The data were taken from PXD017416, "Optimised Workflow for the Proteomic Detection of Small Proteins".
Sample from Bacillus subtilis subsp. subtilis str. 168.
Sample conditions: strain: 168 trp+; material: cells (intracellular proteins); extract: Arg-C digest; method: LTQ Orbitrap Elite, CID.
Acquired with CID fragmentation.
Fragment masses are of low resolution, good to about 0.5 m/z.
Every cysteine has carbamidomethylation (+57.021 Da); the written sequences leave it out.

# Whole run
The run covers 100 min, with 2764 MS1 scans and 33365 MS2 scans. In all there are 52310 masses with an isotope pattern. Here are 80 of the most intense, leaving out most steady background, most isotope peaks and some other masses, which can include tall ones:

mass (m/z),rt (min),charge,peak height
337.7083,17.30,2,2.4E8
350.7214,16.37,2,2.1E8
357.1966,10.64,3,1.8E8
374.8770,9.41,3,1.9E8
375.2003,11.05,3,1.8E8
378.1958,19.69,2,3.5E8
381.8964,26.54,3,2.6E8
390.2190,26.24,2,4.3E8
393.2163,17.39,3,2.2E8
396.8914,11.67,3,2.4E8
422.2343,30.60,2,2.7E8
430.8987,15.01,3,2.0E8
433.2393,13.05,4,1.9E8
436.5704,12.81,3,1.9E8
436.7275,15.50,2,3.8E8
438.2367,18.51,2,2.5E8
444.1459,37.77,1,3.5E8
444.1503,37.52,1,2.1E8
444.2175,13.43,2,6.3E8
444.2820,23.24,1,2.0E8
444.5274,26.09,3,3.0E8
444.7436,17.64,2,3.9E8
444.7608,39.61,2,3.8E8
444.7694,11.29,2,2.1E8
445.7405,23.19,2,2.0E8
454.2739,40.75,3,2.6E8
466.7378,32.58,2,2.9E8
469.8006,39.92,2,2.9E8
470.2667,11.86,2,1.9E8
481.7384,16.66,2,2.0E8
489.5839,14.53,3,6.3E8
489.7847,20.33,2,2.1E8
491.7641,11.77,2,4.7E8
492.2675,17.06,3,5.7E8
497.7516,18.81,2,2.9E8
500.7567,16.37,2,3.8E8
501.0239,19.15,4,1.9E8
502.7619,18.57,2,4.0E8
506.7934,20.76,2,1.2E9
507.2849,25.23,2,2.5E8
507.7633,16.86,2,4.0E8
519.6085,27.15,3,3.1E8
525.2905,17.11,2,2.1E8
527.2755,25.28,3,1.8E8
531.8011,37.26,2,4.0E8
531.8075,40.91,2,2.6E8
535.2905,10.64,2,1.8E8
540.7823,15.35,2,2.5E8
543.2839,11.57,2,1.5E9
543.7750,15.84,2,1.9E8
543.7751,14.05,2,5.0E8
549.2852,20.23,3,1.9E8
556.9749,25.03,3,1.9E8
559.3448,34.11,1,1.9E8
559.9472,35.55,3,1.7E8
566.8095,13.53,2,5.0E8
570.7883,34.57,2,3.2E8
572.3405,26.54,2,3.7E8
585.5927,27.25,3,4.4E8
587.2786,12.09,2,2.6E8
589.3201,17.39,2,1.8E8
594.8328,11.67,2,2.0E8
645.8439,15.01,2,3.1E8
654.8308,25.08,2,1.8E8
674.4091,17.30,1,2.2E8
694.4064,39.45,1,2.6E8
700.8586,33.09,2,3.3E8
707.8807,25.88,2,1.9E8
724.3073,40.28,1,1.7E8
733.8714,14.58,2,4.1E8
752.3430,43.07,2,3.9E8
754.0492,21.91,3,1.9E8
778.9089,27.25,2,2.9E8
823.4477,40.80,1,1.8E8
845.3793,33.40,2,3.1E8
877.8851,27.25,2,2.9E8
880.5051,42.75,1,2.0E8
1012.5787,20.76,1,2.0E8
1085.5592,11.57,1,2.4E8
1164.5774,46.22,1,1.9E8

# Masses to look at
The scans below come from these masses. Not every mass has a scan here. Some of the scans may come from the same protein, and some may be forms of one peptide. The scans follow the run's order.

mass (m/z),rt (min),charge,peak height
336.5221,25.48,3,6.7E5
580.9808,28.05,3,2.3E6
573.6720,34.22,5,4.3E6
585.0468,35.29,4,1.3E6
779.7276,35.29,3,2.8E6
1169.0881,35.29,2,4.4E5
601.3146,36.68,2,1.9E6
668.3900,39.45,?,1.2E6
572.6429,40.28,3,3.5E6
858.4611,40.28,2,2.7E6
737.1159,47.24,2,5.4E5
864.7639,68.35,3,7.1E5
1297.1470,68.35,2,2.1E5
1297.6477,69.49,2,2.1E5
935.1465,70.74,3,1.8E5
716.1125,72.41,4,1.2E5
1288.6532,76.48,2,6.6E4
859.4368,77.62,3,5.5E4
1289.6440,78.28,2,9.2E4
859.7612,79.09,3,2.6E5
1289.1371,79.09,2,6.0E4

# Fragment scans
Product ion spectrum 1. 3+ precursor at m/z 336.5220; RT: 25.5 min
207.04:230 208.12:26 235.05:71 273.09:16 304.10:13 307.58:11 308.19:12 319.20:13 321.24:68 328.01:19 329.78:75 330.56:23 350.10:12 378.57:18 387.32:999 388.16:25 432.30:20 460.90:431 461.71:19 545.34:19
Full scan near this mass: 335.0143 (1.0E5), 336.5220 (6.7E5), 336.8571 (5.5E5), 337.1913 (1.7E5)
Fragment assignments: 432.30 = y(3), 545.34 = y(4), 329.78 = y(5) 2+, 387.32 = y(6) 2+, 460.90 = y(7) 2+, 235.05 = b(2), 207.04 = a(2)
Leading candidate: SFDIIKER, probability 0.99
Source protein: Small ribosomal subunit protein uS7 (rpsG, P21469)

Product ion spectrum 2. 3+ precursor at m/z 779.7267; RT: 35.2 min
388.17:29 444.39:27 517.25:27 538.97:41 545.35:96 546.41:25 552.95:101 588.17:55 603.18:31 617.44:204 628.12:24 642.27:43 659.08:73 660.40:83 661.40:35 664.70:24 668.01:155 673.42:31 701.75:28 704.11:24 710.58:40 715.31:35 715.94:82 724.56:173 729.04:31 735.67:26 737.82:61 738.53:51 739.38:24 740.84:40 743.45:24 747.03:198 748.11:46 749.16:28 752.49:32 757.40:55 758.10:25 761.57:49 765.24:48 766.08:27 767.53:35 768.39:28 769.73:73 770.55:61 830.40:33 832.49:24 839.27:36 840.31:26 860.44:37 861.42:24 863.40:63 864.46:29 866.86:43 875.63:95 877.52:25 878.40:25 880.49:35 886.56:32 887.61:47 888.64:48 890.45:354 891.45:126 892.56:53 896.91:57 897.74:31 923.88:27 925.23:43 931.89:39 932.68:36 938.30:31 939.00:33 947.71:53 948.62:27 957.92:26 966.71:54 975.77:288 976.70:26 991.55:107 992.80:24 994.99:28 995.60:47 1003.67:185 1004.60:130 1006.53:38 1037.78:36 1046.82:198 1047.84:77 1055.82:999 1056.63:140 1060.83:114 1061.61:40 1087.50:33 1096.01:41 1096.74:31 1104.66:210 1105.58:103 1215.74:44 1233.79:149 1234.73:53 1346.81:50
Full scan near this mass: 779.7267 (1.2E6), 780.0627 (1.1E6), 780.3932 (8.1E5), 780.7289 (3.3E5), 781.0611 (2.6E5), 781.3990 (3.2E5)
Fragment assignments: 444.39 = y(4), 545.35 = y(5), 660.40 = y(6), 890.45 = y(8), 1003.67 = y(9), 1346.81 = y(12), 875.63 = y(15) 2+, 975.77 = y(17) 2+, 1055.82 = y(18) 2+, 747.03 = y(19) 3+, 863.40 = b(7), 991.55 = b(8), 668.01 = b(11) 2+, 724.56 = b(12) 2+, 1060.83 = b(18) 2+, 1046.82 = y(18)-H2O 2+, 552.95 = y(10) 2+ or b(9) 2+, 617.44 = y(11) 2+ or b(10) 2+, 1104.66 = y(10) or b(9), 1233.79 = y(11) or b(10), 546.41 = y(5) 13C, 661.40 = y(6) 13C, 864.46 = b(7) 13C, 891.45 = y(8) 13C, 1004.60 = y(9) 13C
Leading candidate: VKCSICDKIETIDDDTLIAK, probability 0.99
Source protein: Uncharacterized protein YlaI (ylaI, O07633)

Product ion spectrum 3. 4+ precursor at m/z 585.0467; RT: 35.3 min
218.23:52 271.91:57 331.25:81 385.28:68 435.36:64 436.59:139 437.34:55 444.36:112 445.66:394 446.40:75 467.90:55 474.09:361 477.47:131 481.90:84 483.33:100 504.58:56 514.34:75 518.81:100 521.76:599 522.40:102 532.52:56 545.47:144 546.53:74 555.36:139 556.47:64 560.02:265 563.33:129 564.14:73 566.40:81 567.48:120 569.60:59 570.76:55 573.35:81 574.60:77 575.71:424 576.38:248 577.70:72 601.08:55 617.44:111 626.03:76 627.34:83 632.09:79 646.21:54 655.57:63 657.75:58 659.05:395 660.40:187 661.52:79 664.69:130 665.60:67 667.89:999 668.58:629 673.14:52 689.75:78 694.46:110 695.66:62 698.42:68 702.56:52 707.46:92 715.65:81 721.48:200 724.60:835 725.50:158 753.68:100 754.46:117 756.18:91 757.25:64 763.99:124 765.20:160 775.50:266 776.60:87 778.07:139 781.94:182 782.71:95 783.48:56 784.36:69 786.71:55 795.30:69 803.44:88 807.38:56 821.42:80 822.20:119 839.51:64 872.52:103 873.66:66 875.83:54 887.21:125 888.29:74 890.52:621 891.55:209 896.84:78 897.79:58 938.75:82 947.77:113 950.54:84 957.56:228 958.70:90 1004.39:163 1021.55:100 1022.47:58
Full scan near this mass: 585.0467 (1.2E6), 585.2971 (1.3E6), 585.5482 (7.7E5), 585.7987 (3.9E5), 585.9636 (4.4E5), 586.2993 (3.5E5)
The same neutral mass as scan 2, at another charge and at about the same time. The peaks in common include scan 2's b(11) 2+, b(12) 2+, y(4), y(5), y(6) and y(8).
Fragment assignments: 218.23 = y(2), 331.25 = y(3), 444.36 = y(4), 545.47 = y(5), 660.40 = y(6), 775.50 = y(7), 890.52 = y(8), 667.89 = b(11) 2+, 724.60 = b(12) 2+, 781.94 = b(13) 2+, 521.76 = b(13) 3+, 839.51 = b(14) 2+, 947.77 = b(16) 2+, 1004.39 = b(17) 2+, 872.52 = y(8)-H2O, 659.05 = b(11)-H2O 2+, 445.66 = b(11) 3+ or y(8) 2+, 617.44 = y(11) 2+ or b(10) 2+, 661.52 = y(6) 13C, 776.60 = y(7) 13C, 873.66 = y(8)-H2O 13C, 891.55 = y(8) 13C
Leading candidate: VKCSICDKIETIDDDTLIAK, probability 0.99
Source protein: Uncharacterized protein YlaI (ylaI, O07633)

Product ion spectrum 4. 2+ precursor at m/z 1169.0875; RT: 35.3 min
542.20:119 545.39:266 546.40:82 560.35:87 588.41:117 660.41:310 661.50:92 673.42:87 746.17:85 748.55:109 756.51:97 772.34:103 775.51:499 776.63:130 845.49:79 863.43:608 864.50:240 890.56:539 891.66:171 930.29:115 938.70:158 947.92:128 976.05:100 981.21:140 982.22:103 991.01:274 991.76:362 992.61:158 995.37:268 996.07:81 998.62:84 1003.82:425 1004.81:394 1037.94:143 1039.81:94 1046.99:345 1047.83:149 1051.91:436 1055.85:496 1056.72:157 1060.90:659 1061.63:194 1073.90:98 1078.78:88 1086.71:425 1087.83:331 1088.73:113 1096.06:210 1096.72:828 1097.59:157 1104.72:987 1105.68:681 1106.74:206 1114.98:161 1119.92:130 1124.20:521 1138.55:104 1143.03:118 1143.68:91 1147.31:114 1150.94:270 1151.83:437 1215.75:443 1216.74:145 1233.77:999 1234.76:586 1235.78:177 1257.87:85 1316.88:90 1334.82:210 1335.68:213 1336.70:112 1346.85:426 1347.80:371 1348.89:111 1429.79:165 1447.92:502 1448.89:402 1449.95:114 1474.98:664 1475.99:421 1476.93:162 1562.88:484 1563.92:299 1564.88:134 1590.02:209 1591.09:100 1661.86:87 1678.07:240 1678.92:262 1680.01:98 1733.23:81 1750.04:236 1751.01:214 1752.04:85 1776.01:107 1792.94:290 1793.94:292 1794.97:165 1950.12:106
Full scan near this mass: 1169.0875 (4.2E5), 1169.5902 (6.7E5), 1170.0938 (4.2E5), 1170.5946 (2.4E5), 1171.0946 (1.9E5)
Same neutral mass as scan 2, at another charge and at about the same time. The peaks in common include scan 2's b(8), b(18) 2+, y(5), y(6), y(8), y(9), y(12) and y(18) 2+.
Fragment assignments: 545.39 = y(5), 660.41 = y(6), 775.51 = y(7), 890.56 = y(8), 1003.82 = y(9), 1233.77 = y(11), 1346.85 = y(12), 1474.98 = y(13), 1590.02 = y(14), 1750.04 = y(15), 1950.12 = y(17), 1055.85 = y(18) 2+, 1119.92 = y(19) 2+, 588.41 = b(5), 748.55 = b(6), 863.43 = b(7), 991.76 = b(8), 1334.82 = b(11), 1447.92 = b(12), 1562.88 = b(13), 1792.94 = b(15), 1060.90 = b(18) 2+, 845.49 = b(7)-H2O, 1086.71 = b(9)-H2O, 1215.75 = b(10)-H2O, 1429.79 = b(12)-H2O, 1776.01 = b(15)-NH3, 1104.72 = y(10) or b(9), 546.40 = y(5) 13C, 661.50 = y(6) 13C, 776.63 = y(7) 13C, 864.50 = b(7) 13C, 891.66 = y(8) 13C, 992.61 = b(8) 13C, 1087.83 = b(9)-H2O 13C, 1234.76 = y(11) 13C, 1335.68 = b(11) 13C, 1347.80 = y(12) 13C, 1448.89 = b(12) 13C, 1475.99 = y(13) 13C, 1563.92 = b(13) 13C, 1591.09 = y(14) 13C, 1751.01 = y(15) 13C, 1793.94 = b(15) 13C
Leading candidate: VKCSICDKIETIDDDTLIAK, probability 0.99
Source protein: Uncharacterized protein YlaI (ylaI, O07633)

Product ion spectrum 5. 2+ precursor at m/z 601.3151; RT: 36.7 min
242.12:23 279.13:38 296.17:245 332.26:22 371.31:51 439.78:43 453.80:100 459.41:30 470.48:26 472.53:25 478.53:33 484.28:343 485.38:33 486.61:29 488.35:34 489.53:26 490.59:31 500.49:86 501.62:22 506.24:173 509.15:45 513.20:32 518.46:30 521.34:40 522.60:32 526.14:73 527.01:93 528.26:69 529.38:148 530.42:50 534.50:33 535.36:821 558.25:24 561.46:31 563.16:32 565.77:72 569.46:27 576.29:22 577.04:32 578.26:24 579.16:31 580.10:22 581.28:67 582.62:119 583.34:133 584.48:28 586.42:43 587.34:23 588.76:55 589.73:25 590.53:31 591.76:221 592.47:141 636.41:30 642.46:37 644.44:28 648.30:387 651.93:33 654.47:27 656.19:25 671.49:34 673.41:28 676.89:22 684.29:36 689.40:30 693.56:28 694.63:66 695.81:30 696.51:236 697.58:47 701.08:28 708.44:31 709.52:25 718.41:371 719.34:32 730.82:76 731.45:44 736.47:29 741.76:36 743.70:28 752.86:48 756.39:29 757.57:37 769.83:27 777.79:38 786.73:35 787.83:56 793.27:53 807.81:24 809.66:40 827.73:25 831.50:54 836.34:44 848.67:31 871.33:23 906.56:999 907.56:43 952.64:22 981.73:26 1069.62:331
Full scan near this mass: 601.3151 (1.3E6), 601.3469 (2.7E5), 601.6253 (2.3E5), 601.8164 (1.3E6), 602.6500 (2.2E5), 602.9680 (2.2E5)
Fragment assignments: 296.17 = y(2), 506.24 = y(4), 718.41 = y(6), 831.50 = y(7), 371.31 = b(3), 484.28 = b(4), 696.51 = b(6), 906.56 = b(8), 453.80 = b(8) 2+, 1069.62 = b(9), 535.36 = b(9) 2+, 279.13 = y(2)-NH3, 592.47 = precursor-H2O 2+, 485.38 = b(4) 13C, 697.58 = b(6) 13C, 719.34 = y(6) 13C, 907.56 = b(8) 13C
Leading candidate: RDVLPDPIYN, probability 0.99
Source protein: Small ribosomal subunit protein uS7 (rpsG, P21469)

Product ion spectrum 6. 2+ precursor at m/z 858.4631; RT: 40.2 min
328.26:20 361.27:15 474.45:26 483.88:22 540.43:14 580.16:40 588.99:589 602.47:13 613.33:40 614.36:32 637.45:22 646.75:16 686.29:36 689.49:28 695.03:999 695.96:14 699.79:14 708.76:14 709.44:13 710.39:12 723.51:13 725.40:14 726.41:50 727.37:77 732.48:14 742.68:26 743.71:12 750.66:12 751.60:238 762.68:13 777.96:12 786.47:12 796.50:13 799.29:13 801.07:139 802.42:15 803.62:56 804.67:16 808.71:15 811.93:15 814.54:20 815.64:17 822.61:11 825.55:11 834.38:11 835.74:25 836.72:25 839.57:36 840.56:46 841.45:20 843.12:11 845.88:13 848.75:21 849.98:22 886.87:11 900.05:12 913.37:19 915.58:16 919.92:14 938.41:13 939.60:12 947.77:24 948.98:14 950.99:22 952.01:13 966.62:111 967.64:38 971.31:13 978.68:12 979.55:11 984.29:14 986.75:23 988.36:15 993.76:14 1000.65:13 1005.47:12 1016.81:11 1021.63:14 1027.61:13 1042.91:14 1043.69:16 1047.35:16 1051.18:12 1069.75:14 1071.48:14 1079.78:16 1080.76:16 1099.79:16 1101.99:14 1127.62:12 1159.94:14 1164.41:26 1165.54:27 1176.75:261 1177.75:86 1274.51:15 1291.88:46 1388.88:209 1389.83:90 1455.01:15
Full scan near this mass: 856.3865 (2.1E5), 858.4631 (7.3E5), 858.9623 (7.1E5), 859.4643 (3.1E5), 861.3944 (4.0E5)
Fragment assignments: 474.45 = y(4), 689.49 = y(6), 803.62 = y(7), 966.62 = y(8), 483.88 = y(8) 2+, 1176.75 = y(10), 588.99 = y(10) 2+, 1291.88 = y(11), 1388.88 = y(12), 695.03 = y(12) 2+, 751.60 = y(13) 2+, 801.07 = y(14) 2+, 328.26 = b(3), 637.45 = b(6), 742.68 = y(13)-H2O 2+, 804.67 = y(7) 13C, 967.64 = y(8) 13C, 1177.75 = y(10) 13C, 1389.83 = y(12) 13C
Leading candidate: DVLPDPIYNSKLVSR, probability 0.99
Source protein: Small ribosomal subunit protein uS7 (rpsG, P21469)

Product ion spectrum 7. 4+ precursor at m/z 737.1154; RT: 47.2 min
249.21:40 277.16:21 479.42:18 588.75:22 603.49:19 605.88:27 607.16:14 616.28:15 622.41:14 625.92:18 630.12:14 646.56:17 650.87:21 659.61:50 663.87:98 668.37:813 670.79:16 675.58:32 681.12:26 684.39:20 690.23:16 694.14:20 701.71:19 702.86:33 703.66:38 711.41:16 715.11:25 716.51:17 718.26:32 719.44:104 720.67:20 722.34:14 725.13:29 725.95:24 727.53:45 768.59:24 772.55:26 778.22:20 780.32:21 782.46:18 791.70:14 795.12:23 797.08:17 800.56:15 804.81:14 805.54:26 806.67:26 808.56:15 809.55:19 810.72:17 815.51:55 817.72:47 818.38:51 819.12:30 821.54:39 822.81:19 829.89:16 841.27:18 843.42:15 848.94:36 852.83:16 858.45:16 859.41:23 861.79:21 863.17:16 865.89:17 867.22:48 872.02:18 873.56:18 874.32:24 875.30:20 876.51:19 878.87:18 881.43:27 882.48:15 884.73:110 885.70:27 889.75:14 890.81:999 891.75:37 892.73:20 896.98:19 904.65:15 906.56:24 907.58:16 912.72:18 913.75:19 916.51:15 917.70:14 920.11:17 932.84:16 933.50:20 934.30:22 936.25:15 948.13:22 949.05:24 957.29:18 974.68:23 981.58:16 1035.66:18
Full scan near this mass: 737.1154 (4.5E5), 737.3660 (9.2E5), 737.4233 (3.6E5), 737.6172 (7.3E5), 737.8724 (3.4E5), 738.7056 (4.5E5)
Fragment assignments: 718.26 = y(5), 818.38 = y(13) 2+, 668.37 = y(16) 3+, 890.81 = y(22) 3+, 277.16 = b(2), 884.73 = y(22)-H2O 3+, 249.21 = a(2)
Leading candidate: YIPEKVLTNHDLEKMVETSDEWIR, probability 0.70
Source protein: Beta-ketoacyl-[acyl-carrier-protein] synthase III 1 (fabHA, O34746), if the peptide is right

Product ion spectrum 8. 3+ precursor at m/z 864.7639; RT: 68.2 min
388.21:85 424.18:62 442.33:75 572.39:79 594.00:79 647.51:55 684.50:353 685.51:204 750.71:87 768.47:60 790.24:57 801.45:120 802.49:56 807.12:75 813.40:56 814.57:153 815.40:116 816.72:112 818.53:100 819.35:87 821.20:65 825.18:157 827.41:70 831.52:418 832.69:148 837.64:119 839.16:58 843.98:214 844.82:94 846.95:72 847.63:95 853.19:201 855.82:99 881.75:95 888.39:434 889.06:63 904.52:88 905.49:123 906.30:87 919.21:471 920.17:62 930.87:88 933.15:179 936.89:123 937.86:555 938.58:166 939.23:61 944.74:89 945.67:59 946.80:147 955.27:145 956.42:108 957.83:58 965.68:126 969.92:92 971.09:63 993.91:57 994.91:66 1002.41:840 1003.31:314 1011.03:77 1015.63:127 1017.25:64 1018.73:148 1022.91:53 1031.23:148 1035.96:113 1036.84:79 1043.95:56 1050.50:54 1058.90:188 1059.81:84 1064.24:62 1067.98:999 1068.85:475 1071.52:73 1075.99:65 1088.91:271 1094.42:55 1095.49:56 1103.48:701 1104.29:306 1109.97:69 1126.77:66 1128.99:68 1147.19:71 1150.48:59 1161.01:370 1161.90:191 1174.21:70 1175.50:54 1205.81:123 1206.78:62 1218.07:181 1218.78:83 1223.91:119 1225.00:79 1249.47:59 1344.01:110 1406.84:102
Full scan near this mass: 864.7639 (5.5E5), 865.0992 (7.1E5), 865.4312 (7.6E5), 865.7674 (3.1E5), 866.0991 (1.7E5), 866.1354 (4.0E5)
Fragment assignments: 684.50 = y(6), 831.52 = y(7), 944.74 = y(8), 594.00 = y(10) 2+, 888.39 = y(15) 2+, 937.86 = y(16) 2+, 1002.41 = y(17) 2+, 1067.98 = y(18) 2+, 1103.48 = y(19) 2+, 1161.01 = y(20) 2+, 1218.07 = y(21) 2+, 388.21 = b(4), 818.53 = b(8), 1094.42 = b(10), 647.51 = b(12) 2+, 1406.84 = b(13), 825.18 = b(15) 2+, 881.75 = b(16) 2+, 955.27 = b(17) 2+, 1174.21 = b(21) 2+, 1223.91 = b(22) 2+, 801.45 = b(8)-NH3, 814.57 = y(14) 2+ or y(7)-NH3, 685.51 = y(6) 13C, 802.49 = b(8)-NH3 13C, 832.69 = y(7) 13C, 945.67 = y(8) 13C
Leading candidate: TGNDAMEVFEQALKNIM(+15.99)PVLEVK, probability 0.99
Source protein: Small ribosomal subunit protein uS7 (rpsG, P21469)

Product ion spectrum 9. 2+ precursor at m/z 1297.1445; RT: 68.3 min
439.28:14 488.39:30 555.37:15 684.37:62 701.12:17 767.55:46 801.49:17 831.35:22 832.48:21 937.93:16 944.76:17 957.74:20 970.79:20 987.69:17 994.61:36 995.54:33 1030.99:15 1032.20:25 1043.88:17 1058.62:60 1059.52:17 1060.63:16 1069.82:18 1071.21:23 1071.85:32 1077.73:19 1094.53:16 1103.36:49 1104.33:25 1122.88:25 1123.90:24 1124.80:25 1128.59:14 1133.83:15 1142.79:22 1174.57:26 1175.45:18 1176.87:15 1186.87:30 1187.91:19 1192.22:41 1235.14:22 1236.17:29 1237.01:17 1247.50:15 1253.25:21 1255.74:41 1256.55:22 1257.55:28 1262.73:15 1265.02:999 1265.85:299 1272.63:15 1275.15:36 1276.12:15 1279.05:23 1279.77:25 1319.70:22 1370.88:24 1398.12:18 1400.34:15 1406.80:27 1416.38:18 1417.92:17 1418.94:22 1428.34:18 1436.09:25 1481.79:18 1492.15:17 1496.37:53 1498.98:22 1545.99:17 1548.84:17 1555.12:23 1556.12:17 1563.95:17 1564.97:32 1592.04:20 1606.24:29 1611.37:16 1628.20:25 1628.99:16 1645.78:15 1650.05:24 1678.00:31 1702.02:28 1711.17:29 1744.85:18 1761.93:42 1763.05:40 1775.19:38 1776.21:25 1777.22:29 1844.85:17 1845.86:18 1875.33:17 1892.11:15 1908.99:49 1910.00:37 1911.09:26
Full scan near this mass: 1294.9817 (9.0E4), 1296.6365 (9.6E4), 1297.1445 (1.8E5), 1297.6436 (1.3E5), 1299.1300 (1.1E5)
Fragment assignments: 488.39 = y(4), 684.37 = y(6), 1058.62 = y(9), 1186.87 = y(10), 1370.88 = y(12), 1498.98 = y(13), 1775.19 = y(15), 1103.36 = y(19) 2+, 1406.80 = b(13), 1761.93 = b(16), 1908.99 = b(17), 1059.52 = y(9) 13C, 1187.91 = y(10) 13C, 1763.05 = b(16) 13C, 1776.21 = y(15) 13C, 1910.00 = b(17) 13C
Leading candidate: TGNDAMEVFEQALKNIM(+15.99)PVLEVK at M+1, probability 0.85 / TGNDAMEVFEQALKN(+0.98)IM(+15.99)PVLEVK, probability 0.05
A deamidated peptide is hard to tell from a heavier isotope of the unmodified one.
Source protein: Small ribosomal subunit protein uS7 (rpsG, P21469)

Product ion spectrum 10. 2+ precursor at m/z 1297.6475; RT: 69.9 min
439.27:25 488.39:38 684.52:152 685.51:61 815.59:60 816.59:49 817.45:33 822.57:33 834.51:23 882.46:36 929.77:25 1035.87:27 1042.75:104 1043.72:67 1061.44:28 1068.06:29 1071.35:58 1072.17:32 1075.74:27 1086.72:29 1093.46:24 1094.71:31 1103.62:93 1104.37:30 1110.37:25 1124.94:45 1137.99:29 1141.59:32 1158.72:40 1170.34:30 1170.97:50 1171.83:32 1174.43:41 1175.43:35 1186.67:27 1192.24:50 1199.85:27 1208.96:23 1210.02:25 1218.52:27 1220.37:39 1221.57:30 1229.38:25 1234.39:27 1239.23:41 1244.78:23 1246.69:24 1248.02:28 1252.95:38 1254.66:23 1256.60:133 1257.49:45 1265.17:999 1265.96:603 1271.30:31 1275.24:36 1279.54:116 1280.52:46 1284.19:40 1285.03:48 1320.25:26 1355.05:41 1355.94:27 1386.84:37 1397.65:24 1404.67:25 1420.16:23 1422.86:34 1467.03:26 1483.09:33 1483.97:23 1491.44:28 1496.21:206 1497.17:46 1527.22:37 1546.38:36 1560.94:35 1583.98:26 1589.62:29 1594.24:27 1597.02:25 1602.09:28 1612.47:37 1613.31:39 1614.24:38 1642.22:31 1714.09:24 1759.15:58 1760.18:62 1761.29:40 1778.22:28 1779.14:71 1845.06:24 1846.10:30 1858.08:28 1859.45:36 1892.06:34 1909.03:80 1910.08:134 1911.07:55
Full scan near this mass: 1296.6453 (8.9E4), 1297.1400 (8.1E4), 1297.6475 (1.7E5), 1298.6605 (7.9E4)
Fragment assignments: 488.39 = y(4), 684.52 = y(6), 815.59 = y(7), 1285.03 = y(11), 1103.62 = y(19) 2+, 834.51 = b(8), 1422.86 = b(13), 1779.14 = b(16), 1910.08 = b(17), 1467.03 = y(13)-NH3, 1093.46 = b(10)-NH3, 1892.06 = b(17)-H2O, 685.51 = y(6) 13C, 1911.07 = b(17) 13C
Leading candidate: TGNDAM(+15.99)EVFEQALKN(+0.98)IMPVLEVK at M+1, probability 0.90
Source protein: Small ribosomal subunit protein uS7 (rpsG, P21469)

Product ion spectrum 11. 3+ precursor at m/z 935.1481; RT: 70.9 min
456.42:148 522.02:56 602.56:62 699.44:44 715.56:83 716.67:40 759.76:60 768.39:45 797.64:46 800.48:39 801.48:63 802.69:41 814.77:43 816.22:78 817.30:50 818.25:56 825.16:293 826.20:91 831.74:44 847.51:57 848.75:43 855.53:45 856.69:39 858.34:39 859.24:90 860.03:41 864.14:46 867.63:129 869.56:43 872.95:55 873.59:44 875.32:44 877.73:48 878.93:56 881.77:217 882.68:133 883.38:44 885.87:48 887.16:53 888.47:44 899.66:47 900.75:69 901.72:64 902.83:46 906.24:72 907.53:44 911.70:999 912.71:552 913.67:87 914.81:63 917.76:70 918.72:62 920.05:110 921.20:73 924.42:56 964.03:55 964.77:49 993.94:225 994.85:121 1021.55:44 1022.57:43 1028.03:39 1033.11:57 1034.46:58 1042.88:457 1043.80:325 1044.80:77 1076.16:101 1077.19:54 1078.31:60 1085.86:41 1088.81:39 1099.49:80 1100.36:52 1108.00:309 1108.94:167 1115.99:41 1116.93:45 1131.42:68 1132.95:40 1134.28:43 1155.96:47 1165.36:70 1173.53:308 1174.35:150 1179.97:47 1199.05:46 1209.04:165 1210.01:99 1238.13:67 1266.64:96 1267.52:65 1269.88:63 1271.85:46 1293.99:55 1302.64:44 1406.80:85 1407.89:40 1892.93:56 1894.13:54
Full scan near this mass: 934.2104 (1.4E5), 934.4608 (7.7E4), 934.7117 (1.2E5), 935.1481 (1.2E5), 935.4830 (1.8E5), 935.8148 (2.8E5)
Relative to scan 8, the neutral mass is about 211.15 Da heavier. Recurring here: scan 8's b(13), b(15) 2+ and b(16) 2+. Shifted by that mass, divided by the ion's charge: that scan's y(7) to 1042.88 (y(9) here), y(8) to 1155.96 (y(10) here), y(15) 2+ to 993.94 (y(17) 2+ here), y(17) 2+ to 1108.00 (y(19) 2+ here), y(18) 2+ to 1173.53 (y(20) 2+ here).
Fragment assignments: 602.56 = y(5), 715.56 = y(6), 814.77 = y(7), 911.70 = y(8), 1042.88 = y(9), 1155.96 = y(10), 1269.88 = y(11), 920.05 = y(16) 2+, 993.94 = y(17) 2+, 1108.00 = y(19) 2+, 1173.53 = y(20) 2+, 1209.04 = y(21) 2+, 1266.64 = y(22) 2+, 1406.80 = b(13), 825.16 = b(15) 2+, 881.77 = b(16) 2+, 1892.93 = b(17), 797.64 = y(7)-NH3, 456.42 = y(4)-NH3 or y(8) 2+, 716.67 = y(6) 13C, 912.71 = y(8) 13C, 1043.80 = y(9) 13C, 1407.89 = b(13) 13C
Leading candidate: TGNDAMEVFEQALKNIMPVLEVKAR, probability 0.99
Source protein: Small ribosomal subunit protein uS7 (rpsG, P21469)

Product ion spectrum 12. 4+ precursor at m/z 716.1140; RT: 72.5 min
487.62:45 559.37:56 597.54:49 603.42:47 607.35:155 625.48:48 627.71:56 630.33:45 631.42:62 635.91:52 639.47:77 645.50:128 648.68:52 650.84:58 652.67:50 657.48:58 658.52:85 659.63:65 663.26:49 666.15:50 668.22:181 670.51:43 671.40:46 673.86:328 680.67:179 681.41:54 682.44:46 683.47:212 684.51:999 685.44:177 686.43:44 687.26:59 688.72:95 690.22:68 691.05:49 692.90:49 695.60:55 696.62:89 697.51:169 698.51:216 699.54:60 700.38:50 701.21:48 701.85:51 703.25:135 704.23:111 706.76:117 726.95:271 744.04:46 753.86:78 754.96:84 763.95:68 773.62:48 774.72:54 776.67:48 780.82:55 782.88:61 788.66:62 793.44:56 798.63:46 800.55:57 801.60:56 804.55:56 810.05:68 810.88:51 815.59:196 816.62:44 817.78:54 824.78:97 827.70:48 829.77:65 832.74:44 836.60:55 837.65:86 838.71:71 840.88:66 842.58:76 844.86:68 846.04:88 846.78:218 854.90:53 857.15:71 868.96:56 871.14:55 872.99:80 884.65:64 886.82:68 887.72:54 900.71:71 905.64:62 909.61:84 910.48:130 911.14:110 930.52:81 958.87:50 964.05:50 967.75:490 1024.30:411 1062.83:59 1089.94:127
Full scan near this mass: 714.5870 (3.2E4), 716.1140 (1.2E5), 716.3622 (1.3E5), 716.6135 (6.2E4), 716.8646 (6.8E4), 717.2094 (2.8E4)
Fragment assignments: 684.51 = y(6), 815.59 = y(7), 846.78 = b(15) 2+, 967.75 = b(17) 2+, 1024.30 = b(18) 2+, 1089.94 = b(19) 2+, 726.95 = b(19) 3+, 910.48 = b(16) 2+ or y(8)-H2O, 685.44 = y(6) 13C, 816.62 = y(7) 13C
Leading candidate: ERTGNDAMEVFEQALKNIMPVLEVK, probability 0.95
Source protein: Small ribosomal subunit protein uS7 (rpsG, P21469)

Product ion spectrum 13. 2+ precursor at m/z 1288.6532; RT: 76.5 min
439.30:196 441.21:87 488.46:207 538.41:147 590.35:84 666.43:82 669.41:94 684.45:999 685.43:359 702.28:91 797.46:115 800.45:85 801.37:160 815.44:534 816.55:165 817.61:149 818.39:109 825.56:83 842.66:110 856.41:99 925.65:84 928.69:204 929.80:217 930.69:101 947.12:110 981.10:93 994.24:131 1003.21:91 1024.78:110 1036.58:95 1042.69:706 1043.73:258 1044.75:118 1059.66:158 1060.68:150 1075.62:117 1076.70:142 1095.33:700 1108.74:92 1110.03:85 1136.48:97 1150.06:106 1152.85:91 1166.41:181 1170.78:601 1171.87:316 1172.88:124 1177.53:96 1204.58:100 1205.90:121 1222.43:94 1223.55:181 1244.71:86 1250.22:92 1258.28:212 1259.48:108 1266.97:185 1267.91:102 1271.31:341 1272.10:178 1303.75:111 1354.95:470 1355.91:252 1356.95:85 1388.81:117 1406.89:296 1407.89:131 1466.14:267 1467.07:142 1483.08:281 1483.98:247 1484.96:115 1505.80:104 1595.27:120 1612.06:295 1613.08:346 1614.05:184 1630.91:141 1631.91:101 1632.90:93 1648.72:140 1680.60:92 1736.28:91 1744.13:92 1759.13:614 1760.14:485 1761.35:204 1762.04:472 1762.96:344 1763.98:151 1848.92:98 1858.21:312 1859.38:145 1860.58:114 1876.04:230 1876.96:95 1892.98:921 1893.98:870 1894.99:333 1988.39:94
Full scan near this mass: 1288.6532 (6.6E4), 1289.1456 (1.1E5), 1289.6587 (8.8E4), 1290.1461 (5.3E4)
Compared with scan 8, this peptide measures about 15.98 Da lighter. The peaks in common include that scan's b(13) and y(6). Moved by the same mass, divided by the ion's charge: scan 8's y(7) to 815.44, y(8) to 928.69, y(16) 2+ to 929.80, y(17) 2+ to 994.24, y(18) 2+ to 1059.66.
Fragment assignments: 488.46 = y(4), 684.45 = y(6), 815.44 = y(7), 928.69 = y(8), 1042.69 = y(9), 1170.78 = y(10), 1354.95 = y(12), 1483.08 = y(13), 1612.06 = y(14), 1759.13 = y(15), 1858.21 = y(16), 929.80 = y(16) 2+, 994.24 = y(17) 2+, 1059.66 = y(18) 2+, 1095.33 = y(19) 2+, 590.35 = b(6), 1406.89 = b(13), 1762.04 = b(16), 1892.98 = b(17), 441.21 = b(5)-H2O, 702.28 = b(7)-NH3, 800.45 = b(8)-H2O, 801.37 = b(8)-NH3, 1204.58 = b(11)-H2O, 1388.81 = b(13)-H2O, 1630.91 = b(15)-H2O, 1876.04 = b(17)-NH3, 1152.85 = y(10)-H2O or y(20) 2+, 685.43 = y(6) 13C, 816.55 = y(7) 13C, 1043.73 = y(9) 13C, 1171.87 = y(10) 13C, 1355.91 = y(12) 13C, 1407.89 = b(13) 13C, 1483.98 = y(13) 13C, 1613.08 = y(14) 13C, 1760.14 = y(15) 13C, 1762.96 = b(16) 13C, 1859.38 = y(16) 13C, 1876.96 = b(17)-NH3 13C, 1893.98 = b(17) 13C
Leading candidate: TGNDAMEVFEQALKNIMPVLEVK, probability 0.99
Source protein: Small ribosomal subunit protein uS7 (rpsG, P21469)

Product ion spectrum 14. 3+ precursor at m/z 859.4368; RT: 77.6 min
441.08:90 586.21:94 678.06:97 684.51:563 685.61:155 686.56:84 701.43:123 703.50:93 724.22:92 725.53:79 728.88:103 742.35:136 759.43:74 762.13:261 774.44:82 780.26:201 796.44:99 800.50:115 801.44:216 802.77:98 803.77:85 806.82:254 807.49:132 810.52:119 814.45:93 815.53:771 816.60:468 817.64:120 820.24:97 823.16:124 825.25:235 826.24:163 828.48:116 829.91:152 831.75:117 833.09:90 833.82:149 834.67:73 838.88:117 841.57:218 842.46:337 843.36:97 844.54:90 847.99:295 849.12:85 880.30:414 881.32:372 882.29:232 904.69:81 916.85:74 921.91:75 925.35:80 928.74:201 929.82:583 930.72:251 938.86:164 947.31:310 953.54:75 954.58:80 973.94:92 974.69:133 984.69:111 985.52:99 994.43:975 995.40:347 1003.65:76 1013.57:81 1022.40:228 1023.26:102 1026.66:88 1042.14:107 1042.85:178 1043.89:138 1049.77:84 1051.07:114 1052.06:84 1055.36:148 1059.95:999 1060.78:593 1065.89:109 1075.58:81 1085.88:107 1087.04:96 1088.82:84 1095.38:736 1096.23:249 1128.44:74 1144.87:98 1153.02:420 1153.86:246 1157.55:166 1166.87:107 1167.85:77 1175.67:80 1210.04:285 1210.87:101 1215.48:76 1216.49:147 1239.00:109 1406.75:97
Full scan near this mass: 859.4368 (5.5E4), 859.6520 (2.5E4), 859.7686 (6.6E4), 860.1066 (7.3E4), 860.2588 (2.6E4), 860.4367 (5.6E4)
The same neutral mass as scan 13, in a different charge state. Recurring here: that scan's b(13), y(6), y(7), y(8), y(16) 2+, y(17) 2+, y(18) 2+ and y(19) 2+.
Fragment assignments: 684.51 = y(6), 815.53 = y(7), 928.74 = y(8), 678.06 = y(12) 2+, 880.30 = y(15) 2+, 929.82 = y(16) 2+, 994.43 = y(17) 2+, 1059.95 = y(18) 2+, 1095.38 = y(19) 2+, 1153.02 = y(20) 2+, 1406.75 = b(13), 1215.48 = b(22) 2+, 806.82 = y(14) 2+ or y(21) 3+, 947.31 = b(17) 2+ or b(9)-H2O, 685.61 = y(6) 13C, 816.60 = y(7) 13C
Leading candidate: TGNDAMEVFEQALKNIMPVLEVK, probability 0.99
Source protein: Small ribosomal subunit protein uS7 (rpsG, P21469)

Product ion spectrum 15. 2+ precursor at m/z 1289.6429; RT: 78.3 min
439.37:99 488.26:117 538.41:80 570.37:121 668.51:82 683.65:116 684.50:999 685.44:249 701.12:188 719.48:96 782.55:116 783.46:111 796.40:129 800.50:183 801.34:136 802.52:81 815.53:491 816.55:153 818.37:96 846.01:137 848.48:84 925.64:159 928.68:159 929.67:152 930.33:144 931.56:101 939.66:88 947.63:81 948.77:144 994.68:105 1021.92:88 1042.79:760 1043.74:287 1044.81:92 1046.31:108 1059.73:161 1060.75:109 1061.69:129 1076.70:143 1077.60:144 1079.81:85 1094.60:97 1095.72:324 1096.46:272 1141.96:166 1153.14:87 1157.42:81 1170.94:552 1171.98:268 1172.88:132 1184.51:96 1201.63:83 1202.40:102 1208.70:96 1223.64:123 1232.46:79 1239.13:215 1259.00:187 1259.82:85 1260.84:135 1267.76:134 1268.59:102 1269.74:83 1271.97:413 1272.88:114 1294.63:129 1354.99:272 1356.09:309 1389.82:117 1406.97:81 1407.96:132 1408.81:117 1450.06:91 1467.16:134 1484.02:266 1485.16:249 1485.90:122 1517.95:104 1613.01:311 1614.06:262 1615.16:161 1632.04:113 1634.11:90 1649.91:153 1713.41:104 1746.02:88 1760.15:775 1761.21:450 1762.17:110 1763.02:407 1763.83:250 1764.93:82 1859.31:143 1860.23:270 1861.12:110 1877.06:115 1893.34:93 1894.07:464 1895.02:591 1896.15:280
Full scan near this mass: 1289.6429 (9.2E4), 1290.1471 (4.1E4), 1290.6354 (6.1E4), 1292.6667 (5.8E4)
Fragment assignments: 684.50 = y(6), 815.53 = y(7), 928.68 = y(8), 1042.79 = y(9), 1170.94 = y(10), 1354.99 = y(12), 1484.02 = y(13), 1613.01 = y(14), 1760.15 = y(15), 1859.31 = y(16), 930.33 = y(16) 2+, 994.68 = y(17) 2+, 1095.72 = y(19) 2+, 719.48 = b(7), 818.37 = b(8), 1094.60 = b(10), 1223.64 = b(11), 1294.63 = b(12), 1649.91 = b(15), 1763.02 = b(16), 1894.07 = b(17), 800.50 = b(8)-H2O, 1077.60 = b(10)-NH3, 1389.82 = b(13)-H2O, 1517.95 = b(14)-H2O, 1746.02 = b(16)-NH3, 1877.06 = b(17)-NH3, 947.63 = b(9)-H2O or b(17) 2+, 685.44 = y(6) 13C, 816.55 = y(7) 13C, 1043.74 = y(9) 13C, 1171.98 = y(10) 13C, 1485.16 = y(13) 13C, 1614.06 = y(14) 13C, 1761.21 = y(15) 13C, 1763.83 = b(16) 13C, 1895.02 = b(17) 13C
Leading candidate: TGNDAMEVFEQ(+0.98)ALKNIMPVLEVK at M+1, probability 0.85
Source protein: Small ribosomal subunit protein uS7 (rpsG, P21469)

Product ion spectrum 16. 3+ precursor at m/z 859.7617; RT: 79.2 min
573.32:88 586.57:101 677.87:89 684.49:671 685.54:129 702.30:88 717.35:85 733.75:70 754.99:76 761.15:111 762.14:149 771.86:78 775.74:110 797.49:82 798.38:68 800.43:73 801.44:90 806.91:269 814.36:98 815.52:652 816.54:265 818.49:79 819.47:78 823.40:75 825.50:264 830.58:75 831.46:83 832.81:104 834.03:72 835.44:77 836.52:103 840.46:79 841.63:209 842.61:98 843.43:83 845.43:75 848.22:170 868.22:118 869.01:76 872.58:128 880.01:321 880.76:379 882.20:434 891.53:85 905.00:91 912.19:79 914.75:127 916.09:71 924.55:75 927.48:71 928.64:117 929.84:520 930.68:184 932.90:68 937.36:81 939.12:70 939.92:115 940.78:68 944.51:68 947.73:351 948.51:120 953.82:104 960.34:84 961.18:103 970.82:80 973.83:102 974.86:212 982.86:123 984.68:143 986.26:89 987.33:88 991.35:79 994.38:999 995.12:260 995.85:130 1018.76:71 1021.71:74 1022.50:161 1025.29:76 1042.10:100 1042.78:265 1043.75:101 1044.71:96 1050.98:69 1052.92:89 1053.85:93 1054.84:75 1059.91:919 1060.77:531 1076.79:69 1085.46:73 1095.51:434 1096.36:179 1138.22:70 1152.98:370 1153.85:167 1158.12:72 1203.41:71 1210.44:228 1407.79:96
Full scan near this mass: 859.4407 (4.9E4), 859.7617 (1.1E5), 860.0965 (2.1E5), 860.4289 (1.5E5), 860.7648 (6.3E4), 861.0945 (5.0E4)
Compared with scan 13, this peptide measures about 0.97 Da heavier. Recurring here: scan 13's y(6), y(7), y(8), y(9), y(16) 2+, y(17) 2+, y(18) 2+ and y(19) 2+.
Fragment assignments: 684.49 = y(6), 815.52 = y(7), 928.64 = y(8), 1042.78 = y(9), 677.87 = y(12) 2+, 806.91 = y(14) 2+, 880.76 = y(15) 2+, 929.84 = y(16) 2+, 994.38 = y(17) 2+, 1059.91 = y(18) 2+, 1095.51 = y(19) 2+, 1152.98 = y(20) 2+, 1210.44 = y(21) 2+, 818.49 = b(8), 1407.79 = b(13), 825.50 = b(15) 2+, 882.20 = b(16) 2+, 947.73 = b(17) 2+, 797.49 = y(7)-H2O, 702.30 = b(7)-NH3, 800.43 = b(8)-H2O, 685.54 = y(6) 13C, 816.54 = y(7) 13C, 1043.75 = y(9) 13C
Leading candidate: TGNDAMEVFEQ(+0.98)ALKNIMPVLEVK, probability 0.90
Source protein: Small ribosomal subunit protein uS7 (rpsG, P21469)

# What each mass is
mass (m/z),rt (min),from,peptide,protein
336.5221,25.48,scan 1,SFDIIKER,rpsG
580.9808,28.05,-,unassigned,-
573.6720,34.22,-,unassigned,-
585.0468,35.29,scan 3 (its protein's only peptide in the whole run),VKCSICDKIETIDDDTLIAK,ylaI (rests on one peptide)
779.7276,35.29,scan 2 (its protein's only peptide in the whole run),VKCSICDKIETIDDDTLIAK,ylaI (rests on one peptide)
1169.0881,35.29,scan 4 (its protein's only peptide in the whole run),VKCSICDKIETIDDDTLIAK,ylaI (rests on one peptide)
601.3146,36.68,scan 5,RDVLPDPIYN,rpsG
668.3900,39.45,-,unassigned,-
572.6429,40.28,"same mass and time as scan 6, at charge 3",DVLPDPIYNSKLVSR,rpsG
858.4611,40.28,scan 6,DVLPDPIYNSKLVSR,rpsG
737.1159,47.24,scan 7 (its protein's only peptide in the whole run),YIPEKVLTNHDLEKMVETSDEWIR (uncertain),"fabHA, if the peptide is right (rests on one peptide)"
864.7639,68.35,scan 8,TGNDAMEVFEQALKNIM(+15.99)PVLEVK,rpsG
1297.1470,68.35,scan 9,TGNDAMEVFEQALKNIM(+15.99)PVLEVK at M+1,rpsG
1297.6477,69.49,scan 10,TGNDAM(+15.99)EVFEQALKN(+0.98)IMPVLEVK at M+1,rpsG
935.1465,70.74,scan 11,TGNDAMEVFEQALKNIMPVLEVKAR,rpsG
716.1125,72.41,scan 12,ERTGNDAMEVFEQALKNIMPVLEVK,rpsG
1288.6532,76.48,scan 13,TGNDAMEVFEQALKNIMPVLEVK,rpsG
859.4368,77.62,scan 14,TGNDAMEVFEQALKNIMPVLEVK,rpsG
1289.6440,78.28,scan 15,TGNDAMEVFEQ(+0.98)ALKNIMPVLEVK at M+1,rpsG
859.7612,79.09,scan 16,TGNDAMEVFEQ(+0.98)ALKNIMPVLEVK,rpsG
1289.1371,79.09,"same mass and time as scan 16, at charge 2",TGNDAMEVFEQ(+0.98)ALKNIMPVLEVK,rpsG

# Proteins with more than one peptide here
- Scans 1, 5, 6, 8, 9, 10, 11, 12, 13, 14, 15 and 16: 6 peptides of Small ribosomal subunit protein uS7 (rpsG, P21469). These scans cover residues 10-25 and 46-78 of its 156 residues.